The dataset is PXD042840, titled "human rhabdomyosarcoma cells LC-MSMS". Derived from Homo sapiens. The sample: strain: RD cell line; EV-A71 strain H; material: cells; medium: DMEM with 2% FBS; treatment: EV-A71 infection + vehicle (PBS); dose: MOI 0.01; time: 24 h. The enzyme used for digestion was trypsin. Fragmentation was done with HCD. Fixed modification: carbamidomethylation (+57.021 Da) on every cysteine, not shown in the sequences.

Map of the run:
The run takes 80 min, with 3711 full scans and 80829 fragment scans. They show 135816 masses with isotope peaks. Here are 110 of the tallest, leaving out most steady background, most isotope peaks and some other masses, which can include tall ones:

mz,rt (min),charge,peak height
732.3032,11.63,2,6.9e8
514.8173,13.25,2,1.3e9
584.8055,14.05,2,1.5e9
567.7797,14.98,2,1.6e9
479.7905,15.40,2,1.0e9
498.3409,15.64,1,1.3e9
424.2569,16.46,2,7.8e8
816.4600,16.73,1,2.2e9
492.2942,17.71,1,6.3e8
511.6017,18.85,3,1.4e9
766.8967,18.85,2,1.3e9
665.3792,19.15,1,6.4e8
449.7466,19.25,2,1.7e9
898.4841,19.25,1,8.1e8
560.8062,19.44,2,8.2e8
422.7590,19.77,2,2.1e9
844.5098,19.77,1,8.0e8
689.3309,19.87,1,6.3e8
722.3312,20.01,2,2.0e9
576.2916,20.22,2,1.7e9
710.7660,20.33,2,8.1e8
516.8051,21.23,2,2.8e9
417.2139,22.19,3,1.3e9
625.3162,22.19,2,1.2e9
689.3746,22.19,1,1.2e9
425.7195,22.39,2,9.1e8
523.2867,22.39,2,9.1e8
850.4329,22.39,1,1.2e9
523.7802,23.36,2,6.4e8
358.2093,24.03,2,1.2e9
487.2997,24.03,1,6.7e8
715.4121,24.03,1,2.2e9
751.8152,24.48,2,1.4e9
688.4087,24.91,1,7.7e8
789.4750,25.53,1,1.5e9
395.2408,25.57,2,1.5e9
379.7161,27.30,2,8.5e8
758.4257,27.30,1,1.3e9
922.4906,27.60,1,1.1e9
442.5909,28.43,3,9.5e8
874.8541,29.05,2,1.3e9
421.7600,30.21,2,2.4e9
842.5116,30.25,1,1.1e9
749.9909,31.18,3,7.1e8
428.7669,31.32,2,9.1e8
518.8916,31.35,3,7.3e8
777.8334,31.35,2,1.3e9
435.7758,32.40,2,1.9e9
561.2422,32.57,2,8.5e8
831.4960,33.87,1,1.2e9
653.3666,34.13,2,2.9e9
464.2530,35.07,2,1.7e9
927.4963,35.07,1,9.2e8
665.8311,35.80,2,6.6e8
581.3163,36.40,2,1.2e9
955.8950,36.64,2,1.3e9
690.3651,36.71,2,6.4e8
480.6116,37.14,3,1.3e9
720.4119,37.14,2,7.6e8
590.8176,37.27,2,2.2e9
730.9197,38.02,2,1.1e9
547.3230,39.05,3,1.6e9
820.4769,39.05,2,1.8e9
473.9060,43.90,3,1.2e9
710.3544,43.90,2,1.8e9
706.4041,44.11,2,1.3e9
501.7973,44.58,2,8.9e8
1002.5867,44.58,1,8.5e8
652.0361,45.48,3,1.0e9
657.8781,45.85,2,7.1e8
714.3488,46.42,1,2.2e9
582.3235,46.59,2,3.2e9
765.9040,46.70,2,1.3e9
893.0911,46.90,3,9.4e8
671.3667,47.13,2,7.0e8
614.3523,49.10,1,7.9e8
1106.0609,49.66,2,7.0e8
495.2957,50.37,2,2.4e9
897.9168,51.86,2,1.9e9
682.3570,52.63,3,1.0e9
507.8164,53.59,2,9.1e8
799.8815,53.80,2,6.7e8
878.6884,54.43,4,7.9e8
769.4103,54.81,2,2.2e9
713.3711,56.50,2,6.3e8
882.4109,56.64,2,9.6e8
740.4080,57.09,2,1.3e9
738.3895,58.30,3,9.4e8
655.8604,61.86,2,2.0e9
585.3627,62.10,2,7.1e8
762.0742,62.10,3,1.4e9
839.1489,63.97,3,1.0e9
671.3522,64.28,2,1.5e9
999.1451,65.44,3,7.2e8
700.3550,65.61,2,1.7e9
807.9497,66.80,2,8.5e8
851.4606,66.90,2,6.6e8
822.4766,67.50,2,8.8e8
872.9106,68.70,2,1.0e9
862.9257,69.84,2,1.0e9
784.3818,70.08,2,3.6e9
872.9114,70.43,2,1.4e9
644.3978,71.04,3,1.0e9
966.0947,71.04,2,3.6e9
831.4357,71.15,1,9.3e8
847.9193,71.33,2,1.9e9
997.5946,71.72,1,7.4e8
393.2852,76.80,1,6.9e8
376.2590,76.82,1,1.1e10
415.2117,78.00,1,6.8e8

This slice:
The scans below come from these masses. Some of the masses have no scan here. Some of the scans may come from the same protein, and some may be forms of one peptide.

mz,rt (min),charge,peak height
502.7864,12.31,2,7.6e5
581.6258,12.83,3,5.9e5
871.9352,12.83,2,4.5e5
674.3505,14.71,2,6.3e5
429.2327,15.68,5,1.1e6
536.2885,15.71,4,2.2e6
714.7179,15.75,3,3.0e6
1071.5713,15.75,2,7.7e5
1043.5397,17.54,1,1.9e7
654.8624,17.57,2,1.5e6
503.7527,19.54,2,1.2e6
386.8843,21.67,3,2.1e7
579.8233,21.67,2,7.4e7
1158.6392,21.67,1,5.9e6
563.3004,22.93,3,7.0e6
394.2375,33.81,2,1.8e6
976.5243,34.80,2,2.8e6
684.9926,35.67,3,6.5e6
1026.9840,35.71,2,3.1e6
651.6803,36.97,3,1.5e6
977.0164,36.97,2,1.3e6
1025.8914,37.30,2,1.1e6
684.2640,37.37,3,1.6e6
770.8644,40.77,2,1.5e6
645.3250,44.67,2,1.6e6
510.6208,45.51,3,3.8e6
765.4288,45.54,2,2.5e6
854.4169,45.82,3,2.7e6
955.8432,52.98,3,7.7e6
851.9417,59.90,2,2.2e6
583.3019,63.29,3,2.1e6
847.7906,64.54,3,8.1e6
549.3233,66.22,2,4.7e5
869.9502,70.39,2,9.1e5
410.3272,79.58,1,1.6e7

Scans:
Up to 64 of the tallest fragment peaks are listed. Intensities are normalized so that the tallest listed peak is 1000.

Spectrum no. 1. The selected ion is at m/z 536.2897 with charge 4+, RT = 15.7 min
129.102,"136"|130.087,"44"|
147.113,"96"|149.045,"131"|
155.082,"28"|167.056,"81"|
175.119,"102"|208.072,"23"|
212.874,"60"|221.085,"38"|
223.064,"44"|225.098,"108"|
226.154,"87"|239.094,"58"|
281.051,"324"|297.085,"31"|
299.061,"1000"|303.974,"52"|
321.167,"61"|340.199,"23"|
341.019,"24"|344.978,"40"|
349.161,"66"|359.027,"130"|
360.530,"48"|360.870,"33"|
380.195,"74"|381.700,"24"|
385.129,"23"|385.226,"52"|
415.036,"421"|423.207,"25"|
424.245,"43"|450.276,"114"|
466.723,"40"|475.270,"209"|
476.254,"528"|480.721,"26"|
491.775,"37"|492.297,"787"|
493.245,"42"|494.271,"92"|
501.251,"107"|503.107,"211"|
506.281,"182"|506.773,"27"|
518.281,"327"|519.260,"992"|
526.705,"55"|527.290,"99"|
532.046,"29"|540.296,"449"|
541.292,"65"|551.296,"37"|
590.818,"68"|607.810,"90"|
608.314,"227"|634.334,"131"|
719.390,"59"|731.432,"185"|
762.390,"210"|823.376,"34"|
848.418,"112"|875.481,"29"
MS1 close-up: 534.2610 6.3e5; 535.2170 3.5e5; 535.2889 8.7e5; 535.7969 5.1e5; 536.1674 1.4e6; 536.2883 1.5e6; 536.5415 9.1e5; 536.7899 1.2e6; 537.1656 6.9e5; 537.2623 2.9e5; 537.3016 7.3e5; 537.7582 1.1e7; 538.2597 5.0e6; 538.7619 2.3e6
Possible peptides:
* GGPKPGGGPGLSTPGGHPKPPHR (confidence 0.99)
Protein: Splicing factor, proline- and glutamine-rich (SFPQ, P23246)
Fragment annotation: y1 at 175.119; y4 at 506.281; y6 at 731.432; y9^2 at 491.775; y10^2 at 540.296; y10^3 at 360.530; y11^2 at 590.818; y12^2 at 634.334; y14^2 at 719.390; b4 at 340.199; b6 at 494.271; b7 at 551.296; b8 at 608.314; b10 at 762.390; b10^2 at 381.700; b11 at 875.481; b6-H2O at 476.254; internal PGGH at 349.161

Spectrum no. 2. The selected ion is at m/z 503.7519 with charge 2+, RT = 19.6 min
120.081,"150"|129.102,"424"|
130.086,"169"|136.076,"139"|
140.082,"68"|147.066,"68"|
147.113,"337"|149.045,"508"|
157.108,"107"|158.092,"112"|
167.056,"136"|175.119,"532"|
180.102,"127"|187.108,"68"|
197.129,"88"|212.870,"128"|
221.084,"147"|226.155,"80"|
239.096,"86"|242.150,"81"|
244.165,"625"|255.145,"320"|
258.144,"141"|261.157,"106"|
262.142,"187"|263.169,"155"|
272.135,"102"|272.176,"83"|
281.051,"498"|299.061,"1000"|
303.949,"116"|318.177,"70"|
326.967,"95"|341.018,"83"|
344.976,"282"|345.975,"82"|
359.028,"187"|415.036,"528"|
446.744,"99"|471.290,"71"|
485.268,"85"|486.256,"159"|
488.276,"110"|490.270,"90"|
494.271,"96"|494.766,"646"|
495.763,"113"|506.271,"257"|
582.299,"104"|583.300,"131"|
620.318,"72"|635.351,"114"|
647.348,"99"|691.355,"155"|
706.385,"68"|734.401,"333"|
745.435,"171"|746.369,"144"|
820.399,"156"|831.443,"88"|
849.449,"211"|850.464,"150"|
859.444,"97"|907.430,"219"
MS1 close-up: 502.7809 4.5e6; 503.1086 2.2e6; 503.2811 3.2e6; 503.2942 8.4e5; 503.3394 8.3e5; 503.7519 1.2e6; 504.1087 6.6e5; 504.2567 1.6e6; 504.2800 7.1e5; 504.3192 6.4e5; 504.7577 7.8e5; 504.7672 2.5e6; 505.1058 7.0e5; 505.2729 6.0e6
Possible peptides:
* VSEANPSFR (confidence 0.90)
Protein: Protocadherin beta-2 (PCDHB2, Q9Y5E7) (or a close relative)
Fragment annotation: y1 at 175.119; y4 at 506.271; y5 at 620.318; y6 at 691.355; y7 at 820.399; y8 at 907.430; b2 at 187.108; y1-H2O at 157.108; y1-NH3 at 158.092; F immonium at 120.081

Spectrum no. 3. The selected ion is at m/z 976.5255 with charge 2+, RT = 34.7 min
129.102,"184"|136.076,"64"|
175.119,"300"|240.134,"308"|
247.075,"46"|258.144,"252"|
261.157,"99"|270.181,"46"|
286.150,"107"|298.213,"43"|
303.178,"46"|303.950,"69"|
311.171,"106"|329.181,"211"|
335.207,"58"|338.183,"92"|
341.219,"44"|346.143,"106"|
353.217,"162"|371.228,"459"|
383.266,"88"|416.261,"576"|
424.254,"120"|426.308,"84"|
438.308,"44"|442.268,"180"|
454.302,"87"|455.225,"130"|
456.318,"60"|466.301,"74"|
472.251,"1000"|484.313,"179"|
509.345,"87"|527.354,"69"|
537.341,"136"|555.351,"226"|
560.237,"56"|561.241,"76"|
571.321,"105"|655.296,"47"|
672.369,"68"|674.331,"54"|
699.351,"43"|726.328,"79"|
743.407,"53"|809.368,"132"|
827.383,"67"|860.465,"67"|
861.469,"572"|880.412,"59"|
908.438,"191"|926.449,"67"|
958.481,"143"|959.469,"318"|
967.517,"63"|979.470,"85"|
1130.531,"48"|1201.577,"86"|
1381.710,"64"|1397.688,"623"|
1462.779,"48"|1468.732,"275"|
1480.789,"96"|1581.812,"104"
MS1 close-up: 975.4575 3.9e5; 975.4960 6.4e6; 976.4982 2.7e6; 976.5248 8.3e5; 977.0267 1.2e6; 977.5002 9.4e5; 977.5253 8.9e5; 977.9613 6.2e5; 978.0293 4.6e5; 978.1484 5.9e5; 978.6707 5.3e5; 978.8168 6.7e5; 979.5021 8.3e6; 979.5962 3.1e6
Possible peptides:
* EKLIAPVAEEEATVPNNK (confidence 0.99)
Protein: L-lactate dehydrogenase B chain (LDHB, P07195)
Fragment annotation: y2 at 261.157; y4 at 472.251; y5 at 571.321; y6 at 672.369; y7 at 743.407; y10 at 1130.531; y11 at 1201.577; y13 at 1397.688; y13^2 at 699.351; y14 at 1468.732; y15 at 1581.812; b2 at 258.144; b3 at 371.228; b4 at 484.313; b5 at 555.351; b13 at 1381.710; b14 at 1480.789; y1-H2O at 129.102; y4-NH3 at 455.225; b2-H2O at 240.134; b3-H2O at 353.217; b4-H2O at 466.301; b5-H2O at 537.341; b14-H2O at 1462.779; a4 at 456.318; a5 at 527.354; prec-H2O^2 at 967.517; internal LIA at 298.213; internal VPN at 311.171; internal KLIA at 426.308; internal PVAEEE at 655.296

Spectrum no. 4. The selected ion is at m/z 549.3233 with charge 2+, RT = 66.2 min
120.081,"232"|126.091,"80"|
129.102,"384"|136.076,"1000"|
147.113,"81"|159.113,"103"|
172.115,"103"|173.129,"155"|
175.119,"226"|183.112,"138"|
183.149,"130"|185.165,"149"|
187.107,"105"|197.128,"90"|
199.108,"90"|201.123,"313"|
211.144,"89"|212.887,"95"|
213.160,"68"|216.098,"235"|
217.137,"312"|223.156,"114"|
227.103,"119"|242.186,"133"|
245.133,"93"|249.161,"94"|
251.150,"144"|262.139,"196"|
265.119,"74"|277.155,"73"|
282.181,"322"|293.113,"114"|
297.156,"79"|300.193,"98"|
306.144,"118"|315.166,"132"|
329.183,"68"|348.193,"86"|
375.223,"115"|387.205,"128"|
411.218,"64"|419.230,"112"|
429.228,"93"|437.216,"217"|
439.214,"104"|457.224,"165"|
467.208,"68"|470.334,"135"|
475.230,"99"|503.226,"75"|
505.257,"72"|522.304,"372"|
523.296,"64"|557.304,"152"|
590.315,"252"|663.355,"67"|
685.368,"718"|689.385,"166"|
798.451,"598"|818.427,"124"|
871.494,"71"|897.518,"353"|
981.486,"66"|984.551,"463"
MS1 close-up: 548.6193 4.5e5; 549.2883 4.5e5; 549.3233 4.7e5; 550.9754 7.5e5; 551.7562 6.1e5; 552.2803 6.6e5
Possible peptides:
* ISVLYSFLR (confidence 0.99)
Protein: Probable ATP-dependent RNA helicase DDX10 (DDX10, Q13206)
Fragment annotation: y1 at 175.119; y4 at 522.304; y5 at 685.368; y6 at 798.451; y7 at 897.518; y8 at 984.551; b2 at 201.123; b3 at 300.193; b2-H2O at 183.112; b3-H2O at 282.181; a2 at 173.129; internal SV-CO at 159.113; internal VL-CO at 185.165; internal SV at 187.107; internal VL at 213.160; internal LY-CO at 249.161; internal LY at 277.155; internal SFL at 348.193; F immonium at 120.081; Y immonium at 136.076

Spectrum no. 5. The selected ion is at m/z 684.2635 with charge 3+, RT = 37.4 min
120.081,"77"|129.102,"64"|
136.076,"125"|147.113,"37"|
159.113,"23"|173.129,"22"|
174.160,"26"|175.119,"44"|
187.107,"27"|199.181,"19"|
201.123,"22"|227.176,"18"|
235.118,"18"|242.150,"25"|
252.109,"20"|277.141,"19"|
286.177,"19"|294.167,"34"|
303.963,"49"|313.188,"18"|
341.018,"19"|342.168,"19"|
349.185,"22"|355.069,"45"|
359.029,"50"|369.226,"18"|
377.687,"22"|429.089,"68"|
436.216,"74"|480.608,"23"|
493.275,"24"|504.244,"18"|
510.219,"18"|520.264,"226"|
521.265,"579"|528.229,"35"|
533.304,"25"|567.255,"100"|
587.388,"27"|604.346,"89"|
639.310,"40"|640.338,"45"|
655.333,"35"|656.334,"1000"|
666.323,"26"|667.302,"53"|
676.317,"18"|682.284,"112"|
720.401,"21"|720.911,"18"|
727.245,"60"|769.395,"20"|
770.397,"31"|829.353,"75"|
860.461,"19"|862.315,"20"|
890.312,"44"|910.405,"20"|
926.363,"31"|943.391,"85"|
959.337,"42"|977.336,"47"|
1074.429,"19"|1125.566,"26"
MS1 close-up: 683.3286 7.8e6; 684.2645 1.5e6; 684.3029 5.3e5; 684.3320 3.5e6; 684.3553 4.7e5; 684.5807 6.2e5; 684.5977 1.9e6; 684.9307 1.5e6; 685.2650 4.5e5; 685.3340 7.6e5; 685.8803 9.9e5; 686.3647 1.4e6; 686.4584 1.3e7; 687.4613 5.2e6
Possible peptides:
* GGHMDDGGYSMNFN[+0.9840]MSSSR (confidence 0.99)
Protein: RNA-binding motif protein, X chromosome (RBMX, P38159) (or a close relative)
Fragment annotation: y1 at 175.119; y3 at 349.185; y4 at 436.216; y5 at 567.255; y6 at 682.284; y7 at 829.353; y8 at 943.391; y9 at 1074.429; b3 at 252.109; b8 at 727.245; b9 at 890.312; b10 at 977.336; y8-NH3 at 926.363; b10-H2O at 959.337; a9 at 862.315; F immonium at 120.081; Y immonium at 136.076

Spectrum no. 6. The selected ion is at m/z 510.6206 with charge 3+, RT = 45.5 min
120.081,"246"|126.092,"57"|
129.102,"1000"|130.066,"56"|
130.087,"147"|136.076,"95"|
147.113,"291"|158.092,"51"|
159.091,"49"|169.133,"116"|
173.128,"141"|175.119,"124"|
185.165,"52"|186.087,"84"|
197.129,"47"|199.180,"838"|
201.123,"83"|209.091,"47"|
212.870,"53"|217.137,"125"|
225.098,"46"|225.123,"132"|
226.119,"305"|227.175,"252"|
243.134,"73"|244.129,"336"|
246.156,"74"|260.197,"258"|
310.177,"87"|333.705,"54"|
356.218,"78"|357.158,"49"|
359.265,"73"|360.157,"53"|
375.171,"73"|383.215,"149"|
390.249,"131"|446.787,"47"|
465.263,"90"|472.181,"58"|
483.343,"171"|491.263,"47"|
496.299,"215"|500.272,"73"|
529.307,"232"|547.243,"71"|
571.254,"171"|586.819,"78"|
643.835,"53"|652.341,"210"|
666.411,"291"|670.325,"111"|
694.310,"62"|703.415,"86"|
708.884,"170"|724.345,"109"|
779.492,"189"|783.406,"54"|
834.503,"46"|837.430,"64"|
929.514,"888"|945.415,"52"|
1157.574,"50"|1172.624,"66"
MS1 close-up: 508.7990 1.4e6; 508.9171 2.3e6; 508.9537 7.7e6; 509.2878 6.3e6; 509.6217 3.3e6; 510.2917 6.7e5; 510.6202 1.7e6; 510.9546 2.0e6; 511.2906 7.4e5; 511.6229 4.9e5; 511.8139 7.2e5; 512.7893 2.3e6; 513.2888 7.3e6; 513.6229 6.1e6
Possible peptides:
* ILMDKPEMNVVLK (confidence 0.99)
Protein: Puromycin-sensitive aminopeptidase (NPEPPS, P55786)
Fragment annotation: y1 at 147.113; y2 at 260.197; y3 at 359.265; y6 at 703.415; y8 at 929.514; y8^2 at 465.263; y9^2 at 529.307; y10 at 1172.624; y10^2 at 586.819; y11^2 at 652.341; y12^2 at 708.884; b2 at 227.175; y1-H2O at 129.102; y1-NH3 at 130.087; a2 at 199.180; internal LMD at 360.157; internal MDK at 375.171; internal PEMNV at 571.254; internal PEMNVV at 670.325

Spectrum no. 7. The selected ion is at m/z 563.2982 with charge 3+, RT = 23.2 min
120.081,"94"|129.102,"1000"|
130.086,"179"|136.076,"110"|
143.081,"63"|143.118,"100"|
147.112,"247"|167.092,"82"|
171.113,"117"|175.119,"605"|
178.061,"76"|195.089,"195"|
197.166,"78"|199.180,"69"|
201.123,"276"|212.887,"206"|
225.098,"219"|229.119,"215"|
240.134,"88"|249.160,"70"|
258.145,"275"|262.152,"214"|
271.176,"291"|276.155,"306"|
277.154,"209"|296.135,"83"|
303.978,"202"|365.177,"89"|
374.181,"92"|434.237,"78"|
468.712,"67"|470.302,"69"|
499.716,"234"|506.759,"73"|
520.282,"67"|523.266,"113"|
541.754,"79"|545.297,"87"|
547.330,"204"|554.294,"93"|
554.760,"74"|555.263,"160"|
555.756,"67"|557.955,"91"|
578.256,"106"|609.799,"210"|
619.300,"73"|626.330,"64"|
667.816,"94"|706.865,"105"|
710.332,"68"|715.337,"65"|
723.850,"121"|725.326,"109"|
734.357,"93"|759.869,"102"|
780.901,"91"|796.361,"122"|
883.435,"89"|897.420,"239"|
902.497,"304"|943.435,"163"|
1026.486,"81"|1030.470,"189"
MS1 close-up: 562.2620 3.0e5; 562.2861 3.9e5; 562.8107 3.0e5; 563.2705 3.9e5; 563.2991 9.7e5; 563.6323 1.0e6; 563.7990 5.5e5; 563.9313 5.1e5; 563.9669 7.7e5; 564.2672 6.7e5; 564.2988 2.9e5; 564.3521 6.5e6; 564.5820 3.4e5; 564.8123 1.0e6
Possible peptides:
* KLLDGPSTEKDLDEK (confidence 0.90)
Protein: Transcription elongation factor A protein 1 (TCEA1, P23193)
Fragment annotation: y1 at 147.112; y2 at 276.155; y11^2 at 609.799; y13^2 at 723.850; b4 at 470.302; b13^2 at 706.865; y1-H2O at 129.102; y1-NH3 at 130.086; y2-H2O at 258.145; y13-NH3^2 at 715.337

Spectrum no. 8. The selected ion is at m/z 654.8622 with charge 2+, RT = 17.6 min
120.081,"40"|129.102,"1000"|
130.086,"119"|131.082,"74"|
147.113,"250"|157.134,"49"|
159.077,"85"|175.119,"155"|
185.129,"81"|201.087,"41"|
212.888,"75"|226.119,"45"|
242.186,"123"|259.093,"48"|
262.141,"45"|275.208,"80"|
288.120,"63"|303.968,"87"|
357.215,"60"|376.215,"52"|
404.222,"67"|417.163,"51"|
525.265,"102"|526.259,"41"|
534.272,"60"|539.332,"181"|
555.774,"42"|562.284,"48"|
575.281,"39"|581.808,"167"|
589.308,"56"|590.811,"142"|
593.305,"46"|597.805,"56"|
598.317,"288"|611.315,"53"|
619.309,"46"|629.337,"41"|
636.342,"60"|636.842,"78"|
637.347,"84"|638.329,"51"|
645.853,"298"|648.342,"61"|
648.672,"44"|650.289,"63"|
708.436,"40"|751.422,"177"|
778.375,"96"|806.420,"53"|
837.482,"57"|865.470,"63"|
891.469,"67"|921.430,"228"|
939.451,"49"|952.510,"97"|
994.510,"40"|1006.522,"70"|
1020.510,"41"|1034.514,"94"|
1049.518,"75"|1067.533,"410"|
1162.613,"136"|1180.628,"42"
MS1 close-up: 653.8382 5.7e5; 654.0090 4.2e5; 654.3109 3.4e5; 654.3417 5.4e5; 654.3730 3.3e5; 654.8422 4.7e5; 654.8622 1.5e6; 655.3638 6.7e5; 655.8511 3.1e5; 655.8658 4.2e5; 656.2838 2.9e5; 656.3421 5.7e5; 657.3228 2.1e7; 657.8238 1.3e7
Possible peptides:
* LKDDEVAQLKK with a sodium ion in place of a proton (+21.982 Da); the site is not settled (confidence 0.90)
Protein: L-lactate dehydrogenase B chain (LDHB, P07195)
Fragment annotation: y1 at 147.113; y2 at 275.208; y7 at 837.482; y8 at 952.510; y9 at 1067.533; y9^2 at 534.272; y10^2 at 598.317; b2 at 242.186; b3 at 357.215; b8 at 921.430; b9 at 1034.514; b10 at 1162.613; b10^2 at 581.808; y1-H2O at 129.102; y1-NH3 at 130.086; y9-H2O at 1049.518; y9-H2O^2 at 525.265; y10-H2O^2 at 589.308; a9 at 1006.522; prec-H2O^2 at 645.853

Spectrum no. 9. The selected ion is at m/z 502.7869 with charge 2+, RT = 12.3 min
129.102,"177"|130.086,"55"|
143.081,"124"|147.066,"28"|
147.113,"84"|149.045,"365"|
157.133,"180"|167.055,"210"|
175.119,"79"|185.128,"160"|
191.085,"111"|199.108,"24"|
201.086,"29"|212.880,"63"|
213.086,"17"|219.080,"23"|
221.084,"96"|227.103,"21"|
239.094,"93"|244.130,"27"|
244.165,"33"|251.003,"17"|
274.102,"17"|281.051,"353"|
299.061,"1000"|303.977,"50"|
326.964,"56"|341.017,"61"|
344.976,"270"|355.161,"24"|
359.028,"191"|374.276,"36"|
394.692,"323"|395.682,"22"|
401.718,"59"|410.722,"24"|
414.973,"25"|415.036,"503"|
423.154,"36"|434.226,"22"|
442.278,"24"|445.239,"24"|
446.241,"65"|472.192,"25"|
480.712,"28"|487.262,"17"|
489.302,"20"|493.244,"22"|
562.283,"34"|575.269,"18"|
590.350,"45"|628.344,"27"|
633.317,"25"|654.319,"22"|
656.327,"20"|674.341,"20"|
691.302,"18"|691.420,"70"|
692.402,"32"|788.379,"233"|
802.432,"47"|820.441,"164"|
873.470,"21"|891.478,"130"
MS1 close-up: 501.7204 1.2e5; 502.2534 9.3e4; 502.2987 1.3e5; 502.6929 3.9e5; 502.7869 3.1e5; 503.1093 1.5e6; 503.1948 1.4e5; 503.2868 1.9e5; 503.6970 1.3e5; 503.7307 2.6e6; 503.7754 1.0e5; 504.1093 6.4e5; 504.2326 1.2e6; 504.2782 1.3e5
Possible peptides:
* LAETTDKVK (confidence 0.99)
Protein: Tyrosine-protein phosphatase non-receptor type 11 (PTPN11, Q06124)
Fragment annotation: y1 at 147.113; y3 at 374.276; y4 at 489.302; y5 at 590.350; y7 at 820.441; y7^2 at 410.722; y8 at 891.478; y8^2 at 446.241; b2 at 185.128; y1-H2O at 129.102; y1-NH3 at 130.086; y7-H2O at 802.432; y7-H2O^2 at 401.718; y8-H2O at 873.470; a2 at 157.133

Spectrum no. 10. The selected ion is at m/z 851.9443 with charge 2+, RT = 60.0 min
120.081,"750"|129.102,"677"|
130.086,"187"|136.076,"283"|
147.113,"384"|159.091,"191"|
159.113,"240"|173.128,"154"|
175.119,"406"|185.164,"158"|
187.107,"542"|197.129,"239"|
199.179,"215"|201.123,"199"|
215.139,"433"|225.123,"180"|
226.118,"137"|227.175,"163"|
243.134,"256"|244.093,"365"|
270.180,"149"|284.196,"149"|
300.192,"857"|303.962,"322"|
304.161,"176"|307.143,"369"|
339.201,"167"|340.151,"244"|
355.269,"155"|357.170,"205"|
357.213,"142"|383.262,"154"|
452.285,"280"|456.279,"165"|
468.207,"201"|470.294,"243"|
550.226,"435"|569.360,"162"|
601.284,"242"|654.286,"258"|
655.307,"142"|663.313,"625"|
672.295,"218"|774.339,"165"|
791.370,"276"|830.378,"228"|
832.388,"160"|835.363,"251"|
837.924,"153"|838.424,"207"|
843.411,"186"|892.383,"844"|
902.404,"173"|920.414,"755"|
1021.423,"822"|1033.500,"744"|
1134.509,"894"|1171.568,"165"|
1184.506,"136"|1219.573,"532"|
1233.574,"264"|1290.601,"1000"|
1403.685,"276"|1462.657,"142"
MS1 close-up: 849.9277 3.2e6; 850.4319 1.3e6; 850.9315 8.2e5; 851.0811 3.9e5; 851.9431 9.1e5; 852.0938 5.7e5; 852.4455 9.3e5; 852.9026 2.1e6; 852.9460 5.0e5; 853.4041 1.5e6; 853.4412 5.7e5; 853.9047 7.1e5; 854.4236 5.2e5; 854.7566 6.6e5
Possible peptides:
* SVIIGVIEGGDVMEER (confidence 0.99)
Protein: Queuine tRNA-ribosyltransferase accessory subunit 2 (QTRT2, Q9H974)
Fragment annotation: y1 at 175.119; y2 at 304.161; y5 at 663.313; y7 at 835.363; y8 at 892.383; y9 at 1021.423; y10 at 1134.509; y11 at 1233.574; y12 at 1290.601; y13 at 1403.685; b2 at 187.107; b3 at 300.192; b5 at 470.294; b6 at 569.360; b5-H2O at 452.285; a2 at 159.113; internal EGG at 244.093; internal IGV at 270.180; internal IIG at 284.196; internal VIIG at 383.262

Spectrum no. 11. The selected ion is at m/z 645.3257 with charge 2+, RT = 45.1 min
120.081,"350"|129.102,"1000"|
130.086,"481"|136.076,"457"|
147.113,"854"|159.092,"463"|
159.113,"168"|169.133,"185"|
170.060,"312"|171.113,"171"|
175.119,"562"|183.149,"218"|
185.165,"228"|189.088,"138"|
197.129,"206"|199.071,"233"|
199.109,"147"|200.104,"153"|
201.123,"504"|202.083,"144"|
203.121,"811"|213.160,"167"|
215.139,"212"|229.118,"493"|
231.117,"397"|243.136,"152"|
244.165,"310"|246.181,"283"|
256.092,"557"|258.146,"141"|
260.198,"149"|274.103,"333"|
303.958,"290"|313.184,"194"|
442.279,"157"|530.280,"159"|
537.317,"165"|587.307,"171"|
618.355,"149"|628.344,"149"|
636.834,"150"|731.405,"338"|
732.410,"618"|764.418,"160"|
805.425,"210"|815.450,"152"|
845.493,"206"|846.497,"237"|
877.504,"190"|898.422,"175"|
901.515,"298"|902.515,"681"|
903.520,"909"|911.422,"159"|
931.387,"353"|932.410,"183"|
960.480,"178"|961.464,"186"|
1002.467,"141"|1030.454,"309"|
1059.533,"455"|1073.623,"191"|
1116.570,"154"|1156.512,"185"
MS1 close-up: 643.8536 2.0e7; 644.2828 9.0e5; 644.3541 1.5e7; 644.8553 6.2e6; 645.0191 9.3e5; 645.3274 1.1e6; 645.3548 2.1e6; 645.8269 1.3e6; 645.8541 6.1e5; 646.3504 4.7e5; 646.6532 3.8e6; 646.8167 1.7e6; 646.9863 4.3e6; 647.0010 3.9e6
Possible peptides:
* MVVESAYEVIK + a sodium ion in place of a proton (+21.982 Da) (site open) (confidence 0.90)
Protein: L-lactate dehydrogenase B chain (LDHB, P07195)
Fragment annotation: y1 at 147.113; y2 at 260.198; y8 at 960.480; y9 at 1059.533; y9^2 at 530.280; b2 at 231.117; b8 at 931.387; b9 at 1030.454; y1-H2O at 129.102; y1-NH3 at 130.086; a2 at 203.121; a9 at 1002.467; Y immonium at 136.076

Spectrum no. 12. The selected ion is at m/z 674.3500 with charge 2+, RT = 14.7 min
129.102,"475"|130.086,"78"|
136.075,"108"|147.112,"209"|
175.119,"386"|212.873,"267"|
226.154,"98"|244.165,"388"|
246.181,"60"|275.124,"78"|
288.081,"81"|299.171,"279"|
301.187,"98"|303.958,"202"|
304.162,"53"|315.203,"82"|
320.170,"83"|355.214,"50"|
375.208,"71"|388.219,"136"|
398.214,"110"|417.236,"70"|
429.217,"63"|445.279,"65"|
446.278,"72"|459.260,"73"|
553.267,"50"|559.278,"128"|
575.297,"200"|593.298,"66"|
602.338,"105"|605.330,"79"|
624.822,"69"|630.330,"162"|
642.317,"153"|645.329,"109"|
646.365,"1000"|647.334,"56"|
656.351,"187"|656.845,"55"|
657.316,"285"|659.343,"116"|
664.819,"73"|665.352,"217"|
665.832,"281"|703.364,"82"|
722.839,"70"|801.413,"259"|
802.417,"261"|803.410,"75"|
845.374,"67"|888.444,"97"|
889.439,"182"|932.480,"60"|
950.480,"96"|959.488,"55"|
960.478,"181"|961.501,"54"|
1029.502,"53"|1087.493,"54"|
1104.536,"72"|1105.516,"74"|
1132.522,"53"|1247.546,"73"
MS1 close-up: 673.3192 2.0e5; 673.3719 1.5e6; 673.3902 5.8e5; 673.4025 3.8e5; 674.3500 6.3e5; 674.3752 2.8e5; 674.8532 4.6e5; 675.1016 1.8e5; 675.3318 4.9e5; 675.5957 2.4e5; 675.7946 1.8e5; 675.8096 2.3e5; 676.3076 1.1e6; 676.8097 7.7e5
Possible peptides:
* SPGRPAHWASGPK (confidence 0.99)
Protein: Protein jagged-2 (JAG2, Q9Y219)
Fragment annotation: y1 at 147.112; y2 at 244.165; y3 at 301.187; y4 at 388.219; y5 at 459.260; y6 at 645.329; y9 at 950.480; b4 at 398.214; b7 at 703.364; b8 at 889.439; b9 at 960.478; b11 at 1104.536; y1-H2O at 129.102; y1-NH3 at 130.086; y2-H2O at 226.154; y9-H2O at 932.480; b10-H2O at 1029.502; b11-NH3 at 1087.493; prec-H2O^2 at 665.352; prec-NH3^2 at 665.832

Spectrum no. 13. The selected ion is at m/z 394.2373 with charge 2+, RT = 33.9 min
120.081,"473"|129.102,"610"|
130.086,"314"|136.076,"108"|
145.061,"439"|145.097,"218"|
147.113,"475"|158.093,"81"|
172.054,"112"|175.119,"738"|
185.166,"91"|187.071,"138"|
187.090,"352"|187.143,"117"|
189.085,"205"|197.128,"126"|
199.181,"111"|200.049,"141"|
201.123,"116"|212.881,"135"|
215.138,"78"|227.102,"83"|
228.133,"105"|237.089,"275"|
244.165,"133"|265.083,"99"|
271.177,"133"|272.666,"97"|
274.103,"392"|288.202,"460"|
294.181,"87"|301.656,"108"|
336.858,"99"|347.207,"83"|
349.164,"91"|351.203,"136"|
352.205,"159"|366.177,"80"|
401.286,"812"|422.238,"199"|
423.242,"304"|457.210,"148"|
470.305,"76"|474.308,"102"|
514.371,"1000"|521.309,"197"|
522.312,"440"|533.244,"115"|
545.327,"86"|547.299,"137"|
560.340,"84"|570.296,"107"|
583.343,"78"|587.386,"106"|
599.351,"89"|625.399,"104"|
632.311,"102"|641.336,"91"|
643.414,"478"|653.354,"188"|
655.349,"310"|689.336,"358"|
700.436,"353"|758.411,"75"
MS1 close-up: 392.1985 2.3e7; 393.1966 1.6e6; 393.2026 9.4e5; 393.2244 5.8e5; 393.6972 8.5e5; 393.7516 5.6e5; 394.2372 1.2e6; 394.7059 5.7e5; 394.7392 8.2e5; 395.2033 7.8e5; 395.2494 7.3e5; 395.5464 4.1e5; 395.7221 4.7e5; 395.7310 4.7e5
Possible peptides:
* SGELLLR (confidence 0.99)
Protein: Protocadherin beta-2 (PCDHB2, Q9Y5E7)
Fragment annotation: y1 at 175.119; y2 at 288.202; y3 at 401.286; y4 at 514.371; y5 at 643.414; y6 at 700.436; b2 at 145.061; b3 at 274.103; y1-NH3 at 158.093; y2-NH3 at 271.177; y5-H2O at 625.399

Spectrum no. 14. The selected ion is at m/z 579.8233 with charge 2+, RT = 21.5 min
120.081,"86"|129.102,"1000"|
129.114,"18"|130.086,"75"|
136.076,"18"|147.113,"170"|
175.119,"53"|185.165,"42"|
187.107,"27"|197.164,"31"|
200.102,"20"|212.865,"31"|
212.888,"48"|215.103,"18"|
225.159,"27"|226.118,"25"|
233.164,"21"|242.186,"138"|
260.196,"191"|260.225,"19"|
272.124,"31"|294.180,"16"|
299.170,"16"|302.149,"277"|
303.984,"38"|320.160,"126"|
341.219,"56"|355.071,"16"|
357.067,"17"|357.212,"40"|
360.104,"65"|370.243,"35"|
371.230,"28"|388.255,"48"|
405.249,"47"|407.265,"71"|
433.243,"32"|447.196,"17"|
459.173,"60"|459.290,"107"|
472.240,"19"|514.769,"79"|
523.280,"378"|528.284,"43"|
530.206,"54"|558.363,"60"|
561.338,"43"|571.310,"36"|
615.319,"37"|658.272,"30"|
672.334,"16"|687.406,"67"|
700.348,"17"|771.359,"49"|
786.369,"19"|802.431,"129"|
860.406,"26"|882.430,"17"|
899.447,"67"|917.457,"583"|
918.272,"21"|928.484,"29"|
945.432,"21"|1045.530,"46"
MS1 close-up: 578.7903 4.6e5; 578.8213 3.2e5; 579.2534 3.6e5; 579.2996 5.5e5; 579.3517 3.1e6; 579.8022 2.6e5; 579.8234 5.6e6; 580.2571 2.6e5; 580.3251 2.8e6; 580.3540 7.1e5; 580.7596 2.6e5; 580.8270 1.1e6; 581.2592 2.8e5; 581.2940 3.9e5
Relative to scan 8, the neutral mass is about 150.08 Da lighter. Recurring here: that scan's b2, b3 and y1. Shifted by that mass, divided by the ion's charge: that scan's y7 to 687.406 (y6 here), y8 to 802.431 (y7 here), y9 to 917.457 (y8 here), y10^2 to 523.280 (y9^2 here).
Possible peptides:
* LKDDEVAQLK (confidence 0.99)
Protein: L-lactate dehydrogenase B chain (LDHB, P07195)
Fragment annotation: y1 at 147.113; y2 at 260.196; y3 at 388.255; y4 at 459.290; y5 at 558.363; y6 at 687.406; y7 at 802.431; y8 at 917.457; y9^2 at 523.280; b2 at 242.186; b3 at 357.212; b4 at 472.240; b6 at 700.348; b8 at 899.447; y1-H2O at 129.102; y1-NH3 at 130.086; y3-H2O at 370.243; y3-NH3 at 371.230; y9-NH3^2 at 514.769; b2-NH3 at 225.159; prec-NH3^2 at 571.310; internal AQ at 200.102; internal VAQ at 299.170; internal DDE at 360.104; internal DDEV at 459.173

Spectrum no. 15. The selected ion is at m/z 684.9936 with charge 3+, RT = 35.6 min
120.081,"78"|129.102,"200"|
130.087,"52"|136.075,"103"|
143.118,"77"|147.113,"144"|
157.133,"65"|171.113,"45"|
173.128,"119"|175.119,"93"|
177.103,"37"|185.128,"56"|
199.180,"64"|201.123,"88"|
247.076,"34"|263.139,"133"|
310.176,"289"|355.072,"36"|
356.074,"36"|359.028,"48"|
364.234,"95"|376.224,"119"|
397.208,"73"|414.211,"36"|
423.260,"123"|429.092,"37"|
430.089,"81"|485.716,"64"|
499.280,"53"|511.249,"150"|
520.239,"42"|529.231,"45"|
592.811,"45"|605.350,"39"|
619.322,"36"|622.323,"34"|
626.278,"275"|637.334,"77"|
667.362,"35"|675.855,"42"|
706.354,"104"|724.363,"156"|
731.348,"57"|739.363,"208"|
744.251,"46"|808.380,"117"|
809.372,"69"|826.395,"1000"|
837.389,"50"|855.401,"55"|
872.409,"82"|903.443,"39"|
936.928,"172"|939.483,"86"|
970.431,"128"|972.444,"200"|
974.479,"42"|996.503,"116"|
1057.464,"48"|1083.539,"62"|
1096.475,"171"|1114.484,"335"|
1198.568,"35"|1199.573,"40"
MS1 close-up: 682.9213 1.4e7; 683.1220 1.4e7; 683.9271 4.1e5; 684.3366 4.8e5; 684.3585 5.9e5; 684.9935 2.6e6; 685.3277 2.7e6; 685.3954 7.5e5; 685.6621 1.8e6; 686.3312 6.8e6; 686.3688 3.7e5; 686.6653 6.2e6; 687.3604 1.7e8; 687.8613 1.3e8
Possible peptides:
* IIHGSESMDSGISLDNSYK (confidence 0.99)
Protein: Caspase-3 (CASP3, P42574)
Fragment annotation: y1 at 147.113; y2 at 310.176; y3 at 397.208; y4 at 511.249; y5 at 626.278; y6 at 739.363; y7 at 826.395; y8 at 939.483; y9 at 996.503; y10 at 1083.539; y11 at 1198.568; b3 at 364.234; b6 at 637.334; b7 at 724.363; b8 at 855.401; b9 at 970.431; b9^2 at 485.716; b10 at 1057.464; b10^2 at 529.231; b11 at 1114.484; b17^2 at 872.409; y1-H2O at 129.102; y1-NH3 at 130.087; y7-H2O at 808.380; y7-NH3 at 809.372; b6-H2O at 619.322; b7-H2O at 706.354; b8-H2O at 837.389; b11-H2O at 1096.475; a2 at 199.180; internal GI-CO at 143.118; internal GI at 171.113; internal IS-CO at 173.128; internal IS at 201.123; internal MD at 247.076; Y immonium at 136.075; y11 iso1 at 1199.573

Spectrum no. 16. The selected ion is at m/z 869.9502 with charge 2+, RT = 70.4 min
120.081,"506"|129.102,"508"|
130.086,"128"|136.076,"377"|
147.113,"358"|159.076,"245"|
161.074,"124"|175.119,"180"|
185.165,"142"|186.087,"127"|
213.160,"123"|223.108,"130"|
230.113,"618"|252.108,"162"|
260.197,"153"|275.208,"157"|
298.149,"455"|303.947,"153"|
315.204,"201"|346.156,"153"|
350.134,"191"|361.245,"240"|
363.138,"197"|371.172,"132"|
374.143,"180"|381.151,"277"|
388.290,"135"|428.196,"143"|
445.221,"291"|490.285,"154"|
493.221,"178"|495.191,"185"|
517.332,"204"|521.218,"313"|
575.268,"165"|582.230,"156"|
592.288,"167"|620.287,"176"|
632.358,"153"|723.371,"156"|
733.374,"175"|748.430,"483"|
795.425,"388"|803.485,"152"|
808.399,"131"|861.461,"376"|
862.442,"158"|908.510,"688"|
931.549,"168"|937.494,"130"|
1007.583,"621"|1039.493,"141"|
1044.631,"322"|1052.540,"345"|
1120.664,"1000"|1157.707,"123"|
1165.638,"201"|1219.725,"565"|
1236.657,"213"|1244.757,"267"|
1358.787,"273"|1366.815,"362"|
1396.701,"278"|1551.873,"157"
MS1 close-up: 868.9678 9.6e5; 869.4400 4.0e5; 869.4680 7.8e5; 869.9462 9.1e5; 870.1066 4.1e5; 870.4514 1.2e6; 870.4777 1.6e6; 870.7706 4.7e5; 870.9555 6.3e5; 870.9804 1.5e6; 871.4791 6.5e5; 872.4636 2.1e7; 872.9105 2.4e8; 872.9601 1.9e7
Possible peptides:
* TGAICAIDYTWNLLK (confidence 0.99)
Protein: Tyrosine-protein phosphatase non-receptor type 12 (PTPN12, Q05209)
Fragment annotation: y1 at 147.113; y2 at 260.197; y8 at 1052.540; y10 at 1236.657; y11 at 1396.701; b2 at 159.076; b3 at 230.113; y1-H2O at 129.102; y1-NH3 at 130.086; Y immonium at 136.076

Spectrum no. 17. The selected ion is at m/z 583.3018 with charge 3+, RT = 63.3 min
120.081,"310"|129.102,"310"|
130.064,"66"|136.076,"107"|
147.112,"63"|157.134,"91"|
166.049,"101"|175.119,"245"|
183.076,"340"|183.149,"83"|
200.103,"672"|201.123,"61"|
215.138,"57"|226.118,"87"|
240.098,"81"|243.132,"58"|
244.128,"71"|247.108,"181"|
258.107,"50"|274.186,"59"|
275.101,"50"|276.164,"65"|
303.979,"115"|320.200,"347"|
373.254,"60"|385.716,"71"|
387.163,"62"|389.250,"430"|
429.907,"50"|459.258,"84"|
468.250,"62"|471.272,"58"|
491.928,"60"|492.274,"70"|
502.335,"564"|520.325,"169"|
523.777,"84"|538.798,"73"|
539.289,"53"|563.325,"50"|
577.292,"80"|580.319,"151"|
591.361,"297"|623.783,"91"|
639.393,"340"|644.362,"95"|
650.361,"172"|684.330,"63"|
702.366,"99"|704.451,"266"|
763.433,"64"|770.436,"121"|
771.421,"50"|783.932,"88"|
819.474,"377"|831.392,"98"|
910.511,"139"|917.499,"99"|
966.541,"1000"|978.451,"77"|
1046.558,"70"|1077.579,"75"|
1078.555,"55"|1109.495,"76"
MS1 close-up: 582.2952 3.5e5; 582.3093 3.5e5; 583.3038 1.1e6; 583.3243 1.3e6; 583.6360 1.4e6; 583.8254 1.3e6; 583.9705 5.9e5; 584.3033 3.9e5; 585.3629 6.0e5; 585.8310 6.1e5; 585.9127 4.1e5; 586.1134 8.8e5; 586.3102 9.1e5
Possible peptides:
* [-17.0265]-QYADKLEFMHILTR (confidence 0.99)
Protein: Caspase-3 (CASP3, P42574)
Fragment annotation: y1 at 175.119; y2 at 276.164; y3 at 389.250; y4 at 502.335; y5 at 639.393; y5^2 at 320.200; y6 at 770.436; y6^2 at 385.716; y7 at 917.499; y7^2 at 459.258; y8 at 1046.558; y8^2 at 523.777; y9^2 at 580.319; y10^2 at 644.362; b2 at 275.101; b7 at 831.392; b8 at 978.451; b9 at 1109.495; b10^2 at 623.783; b6-H2O at 684.330; a2 at 247.108; prec-H2O^3 at 577.292; internal LT at 215.138; internal LE at 243.132; internal DK at 244.128; F immonium at 120.081; Y immonium at 136.076
Looks chimeric with: AQFDLAFVVR (2+, m/z 583.32): b2 at 200.103; y2 at 274.186; y3 at 373.254; y4 at 520.325; y5 at 591.361; y7 at 819.474; y8 at 966.541

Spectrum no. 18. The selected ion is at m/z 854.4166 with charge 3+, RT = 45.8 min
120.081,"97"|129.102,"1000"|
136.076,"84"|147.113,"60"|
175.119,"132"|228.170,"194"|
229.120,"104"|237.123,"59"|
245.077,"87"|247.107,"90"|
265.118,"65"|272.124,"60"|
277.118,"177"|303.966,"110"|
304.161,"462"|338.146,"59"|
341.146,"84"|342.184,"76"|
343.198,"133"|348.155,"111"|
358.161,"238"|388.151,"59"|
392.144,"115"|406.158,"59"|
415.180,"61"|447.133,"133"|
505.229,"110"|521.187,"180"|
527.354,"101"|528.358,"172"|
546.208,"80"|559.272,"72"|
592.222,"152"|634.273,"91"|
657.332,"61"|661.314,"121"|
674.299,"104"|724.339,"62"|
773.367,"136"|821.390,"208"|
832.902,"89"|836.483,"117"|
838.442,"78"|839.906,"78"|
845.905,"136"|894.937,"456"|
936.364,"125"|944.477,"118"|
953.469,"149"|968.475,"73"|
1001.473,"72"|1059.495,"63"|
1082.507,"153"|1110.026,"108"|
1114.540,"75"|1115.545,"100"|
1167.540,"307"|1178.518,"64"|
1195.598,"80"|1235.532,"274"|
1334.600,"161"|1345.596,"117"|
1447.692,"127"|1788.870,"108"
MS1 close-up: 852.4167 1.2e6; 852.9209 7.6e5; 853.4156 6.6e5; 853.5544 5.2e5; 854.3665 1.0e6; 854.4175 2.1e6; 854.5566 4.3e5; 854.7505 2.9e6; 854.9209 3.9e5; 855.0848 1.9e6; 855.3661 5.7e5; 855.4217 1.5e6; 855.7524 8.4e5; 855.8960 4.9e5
Possible peptides:
* VKDTDDVPMILVGNKCDLEDER (confidence 0.99)
Protein: Ras-related protein Rap-1b (RAP1B, P61224) (or a close relative)
Fragment annotation: y1 at 175.119; y2 at 304.161; y5 at 661.314; y7 at 936.364; y9 at 1178.518; y10 at 1235.532; y11 at 1334.600; y12 at 1447.692; y12^2 at 724.339; y15 at 1788.870; y15^2 at 894.937; y16^2 at 944.477; y18^2 at 1059.495; y19^2 at 1110.026; y20^2 at 1167.540; y21^3 at 821.390; b2 at 228.170; b3 at 343.198; b5 at 559.272; b6 at 674.299; b7 at 773.367; b9 at 1001.473; b10 at 1114.540; internal PMI at 342.184; internal DLE at 358.161; internal DTDD at 447.133; b10 iso1 at 1115.545

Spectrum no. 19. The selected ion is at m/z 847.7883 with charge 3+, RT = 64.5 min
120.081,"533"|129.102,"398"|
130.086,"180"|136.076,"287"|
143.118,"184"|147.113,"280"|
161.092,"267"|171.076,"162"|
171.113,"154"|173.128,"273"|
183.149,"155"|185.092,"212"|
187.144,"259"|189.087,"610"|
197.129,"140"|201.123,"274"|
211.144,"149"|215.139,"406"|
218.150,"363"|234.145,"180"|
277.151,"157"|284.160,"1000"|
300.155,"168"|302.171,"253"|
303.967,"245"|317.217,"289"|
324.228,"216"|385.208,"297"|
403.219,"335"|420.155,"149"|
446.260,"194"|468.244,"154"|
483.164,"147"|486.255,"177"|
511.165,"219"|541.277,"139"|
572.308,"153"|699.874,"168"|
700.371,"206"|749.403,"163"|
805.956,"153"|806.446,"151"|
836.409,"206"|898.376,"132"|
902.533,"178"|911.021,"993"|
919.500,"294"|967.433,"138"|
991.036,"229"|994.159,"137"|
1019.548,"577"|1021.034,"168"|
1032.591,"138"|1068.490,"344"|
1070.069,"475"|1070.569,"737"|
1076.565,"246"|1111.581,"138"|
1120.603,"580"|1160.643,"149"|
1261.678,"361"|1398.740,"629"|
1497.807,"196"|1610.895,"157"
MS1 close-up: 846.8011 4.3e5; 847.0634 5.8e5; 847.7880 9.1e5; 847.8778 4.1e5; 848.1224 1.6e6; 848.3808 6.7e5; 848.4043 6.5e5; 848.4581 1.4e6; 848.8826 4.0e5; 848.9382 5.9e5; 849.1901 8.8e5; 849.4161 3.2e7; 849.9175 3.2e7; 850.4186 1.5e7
Possible peptides: not identified

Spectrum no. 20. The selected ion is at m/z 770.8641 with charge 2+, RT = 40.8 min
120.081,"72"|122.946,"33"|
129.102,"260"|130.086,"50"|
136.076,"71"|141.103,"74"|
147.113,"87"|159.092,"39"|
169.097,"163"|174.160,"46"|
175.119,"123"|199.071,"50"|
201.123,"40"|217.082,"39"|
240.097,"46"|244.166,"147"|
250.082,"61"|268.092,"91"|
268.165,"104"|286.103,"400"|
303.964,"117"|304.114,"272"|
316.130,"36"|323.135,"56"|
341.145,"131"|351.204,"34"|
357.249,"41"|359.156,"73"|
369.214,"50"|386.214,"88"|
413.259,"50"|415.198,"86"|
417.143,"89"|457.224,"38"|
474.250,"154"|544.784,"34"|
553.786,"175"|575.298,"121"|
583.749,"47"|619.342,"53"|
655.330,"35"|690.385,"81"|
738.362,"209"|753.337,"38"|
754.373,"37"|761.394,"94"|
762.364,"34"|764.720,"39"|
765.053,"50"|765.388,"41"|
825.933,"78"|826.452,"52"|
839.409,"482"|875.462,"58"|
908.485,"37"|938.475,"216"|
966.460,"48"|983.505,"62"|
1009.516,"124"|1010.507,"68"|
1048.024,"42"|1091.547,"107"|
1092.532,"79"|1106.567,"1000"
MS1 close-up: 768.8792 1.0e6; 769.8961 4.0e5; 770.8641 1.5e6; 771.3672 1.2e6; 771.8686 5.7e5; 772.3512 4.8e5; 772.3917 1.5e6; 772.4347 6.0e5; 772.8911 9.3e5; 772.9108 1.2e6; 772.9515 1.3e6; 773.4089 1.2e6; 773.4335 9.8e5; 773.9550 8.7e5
Possible peptides:
* ESSMPAVTYTPAMR (confidence 0.99)
Protein: Multiple epidermal growth factor-like domains protein 10 (MEGF10, Q96KG7)
Fragment annotation: y1 at 175.119; y4 at 474.250; y5 at 575.298; y6 at 738.362; y7 at 839.409; y8 at 938.475; y9 at 1009.516; y10 at 1106.567; y10^2 at 553.786; b2 at 217.082; b3 at 304.114; y4-NH3 at 457.224; y10-H2O^2 at 544.784; b2-H2O at 199.071; b3-H2O at 286.103; b4-H2O at 417.143; internal PA-CO at 141.103; internal PA at 169.097; internal VT at 201.123; internal PAV at 268.165; internal SMP at 316.130; internal PAVT at 369.214; Y immonium at 136.076

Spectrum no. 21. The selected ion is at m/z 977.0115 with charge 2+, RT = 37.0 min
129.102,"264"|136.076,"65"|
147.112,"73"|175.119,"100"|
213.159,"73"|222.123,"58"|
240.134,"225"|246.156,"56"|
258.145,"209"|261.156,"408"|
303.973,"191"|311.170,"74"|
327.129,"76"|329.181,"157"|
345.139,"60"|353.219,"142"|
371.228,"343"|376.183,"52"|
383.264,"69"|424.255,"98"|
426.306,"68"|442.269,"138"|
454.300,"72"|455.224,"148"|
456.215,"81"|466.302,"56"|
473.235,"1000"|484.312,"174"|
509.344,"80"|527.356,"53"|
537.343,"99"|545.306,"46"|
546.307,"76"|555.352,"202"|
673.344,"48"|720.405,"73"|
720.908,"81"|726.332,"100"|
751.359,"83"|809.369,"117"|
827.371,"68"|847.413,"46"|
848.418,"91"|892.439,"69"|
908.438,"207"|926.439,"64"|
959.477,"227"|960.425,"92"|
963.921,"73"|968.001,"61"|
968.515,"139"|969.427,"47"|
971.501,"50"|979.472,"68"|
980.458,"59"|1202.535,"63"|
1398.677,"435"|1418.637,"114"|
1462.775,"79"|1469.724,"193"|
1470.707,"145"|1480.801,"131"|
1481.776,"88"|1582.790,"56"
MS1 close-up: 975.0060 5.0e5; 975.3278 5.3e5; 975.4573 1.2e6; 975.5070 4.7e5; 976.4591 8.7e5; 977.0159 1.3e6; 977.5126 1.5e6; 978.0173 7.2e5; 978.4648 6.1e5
Against scan 3, this peptide measures about 0.97 Da heavier. Shared peaks include scan 3's b2, b3, b4, b5, b14 and y2. Shifted by that mass: scan 3's y4 to 473.235, y6 to 673.344, y11 to 1202.535, y13 to 1398.677, y14 to 1469.724.
Possible peptides:
* EKLIAPVAEEEATVPN[+0.9840]NK (confidence 0.95)
Protein: L-lactate dehydrogenase B chain (LDHB, P07195)
Fragment annotation: y1 at 147.112; y2 at 261.156; y3 at 376.183; y4 at 473.235; y6 at 673.344; y11 at 1202.535; y13 at 1398.677; y14 at 1469.724; y15 at 1582.790; b2 at 258.145; b3 at 371.228; b4 at 484.312; b5 at 555.352; b14 at 1480.801; y1-H2O at 129.102; y4-H2O at 455.224; y4-NH3 at 456.215; b2-H2O at 240.134; b3-H2O at 353.219; b4-H2O at 466.302; b5-H2O at 537.343; b14-H2O at 1462.775; a5 at 527.356; prec-H2O^2 at 968.001; prec-NH3^2 at 968.515; internal PN[+0.9840]N at 327.129; internal KLIA at 426.306

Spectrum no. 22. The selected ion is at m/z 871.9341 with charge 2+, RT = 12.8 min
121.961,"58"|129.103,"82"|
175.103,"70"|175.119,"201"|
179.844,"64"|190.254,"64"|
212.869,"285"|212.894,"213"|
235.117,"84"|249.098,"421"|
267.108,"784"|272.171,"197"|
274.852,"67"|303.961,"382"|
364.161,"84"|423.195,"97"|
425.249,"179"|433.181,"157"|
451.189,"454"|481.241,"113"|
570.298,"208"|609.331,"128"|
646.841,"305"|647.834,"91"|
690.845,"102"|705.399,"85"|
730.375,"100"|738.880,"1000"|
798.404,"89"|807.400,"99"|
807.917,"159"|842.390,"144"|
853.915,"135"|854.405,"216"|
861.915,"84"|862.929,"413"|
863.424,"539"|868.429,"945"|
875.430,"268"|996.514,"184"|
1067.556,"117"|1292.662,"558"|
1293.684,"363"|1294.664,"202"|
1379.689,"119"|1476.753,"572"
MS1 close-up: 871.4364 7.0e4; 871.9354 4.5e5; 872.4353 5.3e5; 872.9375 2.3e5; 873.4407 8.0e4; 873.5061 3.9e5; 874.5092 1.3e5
Possible peptides:
* [+42.0106]-SHPSPQAKPSNPSNPR (confidence 0.99)
Protein: Peptidyl-prolyl cis-trans isomerase D (PPID, Q08752)
Fragment annotation: y1 at 175.119; y2 at 272.171; y5 at 570.298; y8 at 868.429; y9 at 996.514; y10 at 1067.556; y12 at 1292.662; y12^2 at 646.841; y13 at 1379.689; y14 at 1476.753; y14^2 at 738.880; y15^2 at 807.400; b2 at 267.108; b3 at 364.161; b4 at 451.189; b8 at 875.430; y14-NH3^2 at 730.375; y15-H2O^2 at 798.404; b2-H2O at 249.098; b4-H2O at 433.181; a4 at 423.195; prec-H2O^2 at 862.929; prec-NH3^2 at 863.424; internal HP at 235.117; internal PQAK at 425.249; internal PSPQA at 481.241; internal PSPQAK at 609.331

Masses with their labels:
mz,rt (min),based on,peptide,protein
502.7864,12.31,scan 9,LAETTDKVK,PTPN11
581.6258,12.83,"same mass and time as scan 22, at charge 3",[+42.0106]-SHPSPQAKPSNPSNPR,PPID
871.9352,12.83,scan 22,[+42.0106]-SHPSPQAKPSNPSNPR,PPID
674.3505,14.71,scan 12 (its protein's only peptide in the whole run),SPGRPAHWASGPK,JAG2 (rests on one peptide)
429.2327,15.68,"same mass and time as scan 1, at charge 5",GGPKPGGGPGLSTPGGHPKPPHR,SFPQ
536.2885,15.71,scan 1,GGPKPGGGPGLSTPGGHPKPPHR,SFPQ
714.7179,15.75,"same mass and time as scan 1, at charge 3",GGPKPGGGPGLSTPGGHPKPPHR,SFPQ
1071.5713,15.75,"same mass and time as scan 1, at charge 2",GGPKPGGGPGLSTPGGHPKPPHR,SFPQ
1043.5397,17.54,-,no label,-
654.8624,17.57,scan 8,"LKDDEVAQLKK plus a sodium ion in place of a proton (+21.982 Da), site not determined",LDHB
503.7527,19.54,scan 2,VSEANPSFR,PCDHB2 (or a close relative)
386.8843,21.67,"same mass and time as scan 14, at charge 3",LKDDEVAQLK,LDHB
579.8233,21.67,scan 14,LKDDEVAQLK,LDHB
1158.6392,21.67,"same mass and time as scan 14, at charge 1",LKDDEVAQLK,LDHB
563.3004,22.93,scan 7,KLLDGPSTEKDLDEK,TCEA1
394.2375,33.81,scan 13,SGELLLR,PCDHB2
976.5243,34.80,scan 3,EKLIAPVAEEEATVPNNK,LDHB
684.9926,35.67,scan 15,IIHGSESMDSGISLDNSYK,CASP3
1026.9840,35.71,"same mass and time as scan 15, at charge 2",IIHGSESMDSGISLDNSYK,CASP3
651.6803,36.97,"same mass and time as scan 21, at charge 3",EKLIAPVAEEEATVPN[+0.9840]NK,LDHB
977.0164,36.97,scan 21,EKLIAPVAEEEATVPN[+0.9840]NK,LDHB
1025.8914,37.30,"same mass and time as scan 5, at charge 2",GGHMDDGGYSMNFN[+0.9840]MSSSR,RBMX (or a close relative)
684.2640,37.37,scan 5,GGHMDDGGYSMNFN[+0.9840]MSSSR,RBMX (or a close relative)
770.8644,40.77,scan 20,ESSMPAVTYTPAMR,MEGF10
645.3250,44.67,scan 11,"MVVESAYEVIK, carrying a sodium ion in place of a proton (+21.982 Da) at an undetermined site",LDHB
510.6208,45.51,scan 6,ILMDKPEMNVVLK,NPEPPS
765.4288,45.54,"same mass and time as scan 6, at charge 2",ILMDKPEMNVVLK,NPEPPS
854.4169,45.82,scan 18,VKDTDDVPMILVGNKCDLEDER,RAP1B (or a close relative)
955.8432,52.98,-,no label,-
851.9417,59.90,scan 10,SVIIGVIEGGDVMEER,QTRT2
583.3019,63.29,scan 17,[-17.0265]-QYADKLEFMHILTR,CASP3
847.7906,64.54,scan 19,no label,-
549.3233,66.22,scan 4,ISVLYSFLR,DDX10
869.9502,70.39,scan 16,TGAICAIDYTWNLLK,PTPN12
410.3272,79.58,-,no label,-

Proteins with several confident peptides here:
- Scans 2 and 13: 2 peptides of Protocadherin beta-2 (PCDHB2, Q9Y5E7). These scans cover residues 300-306 and 784-792 of its 798 residues. 1 of the peptides could also come from a close relative.
- Scans 3, 8, 11, 14 and 21: 4 peptides of L-lactate dehydrogenase B chain (LDHB, P07195). These scans cover residues 6-23, 234-244 and 309-319 of its 334 residues.
- Scans 15 and 17: 2 peptides of Caspase-3 (CASP3, P42574). These scans cover residues 20-38 and 225-238 of its 277 residues.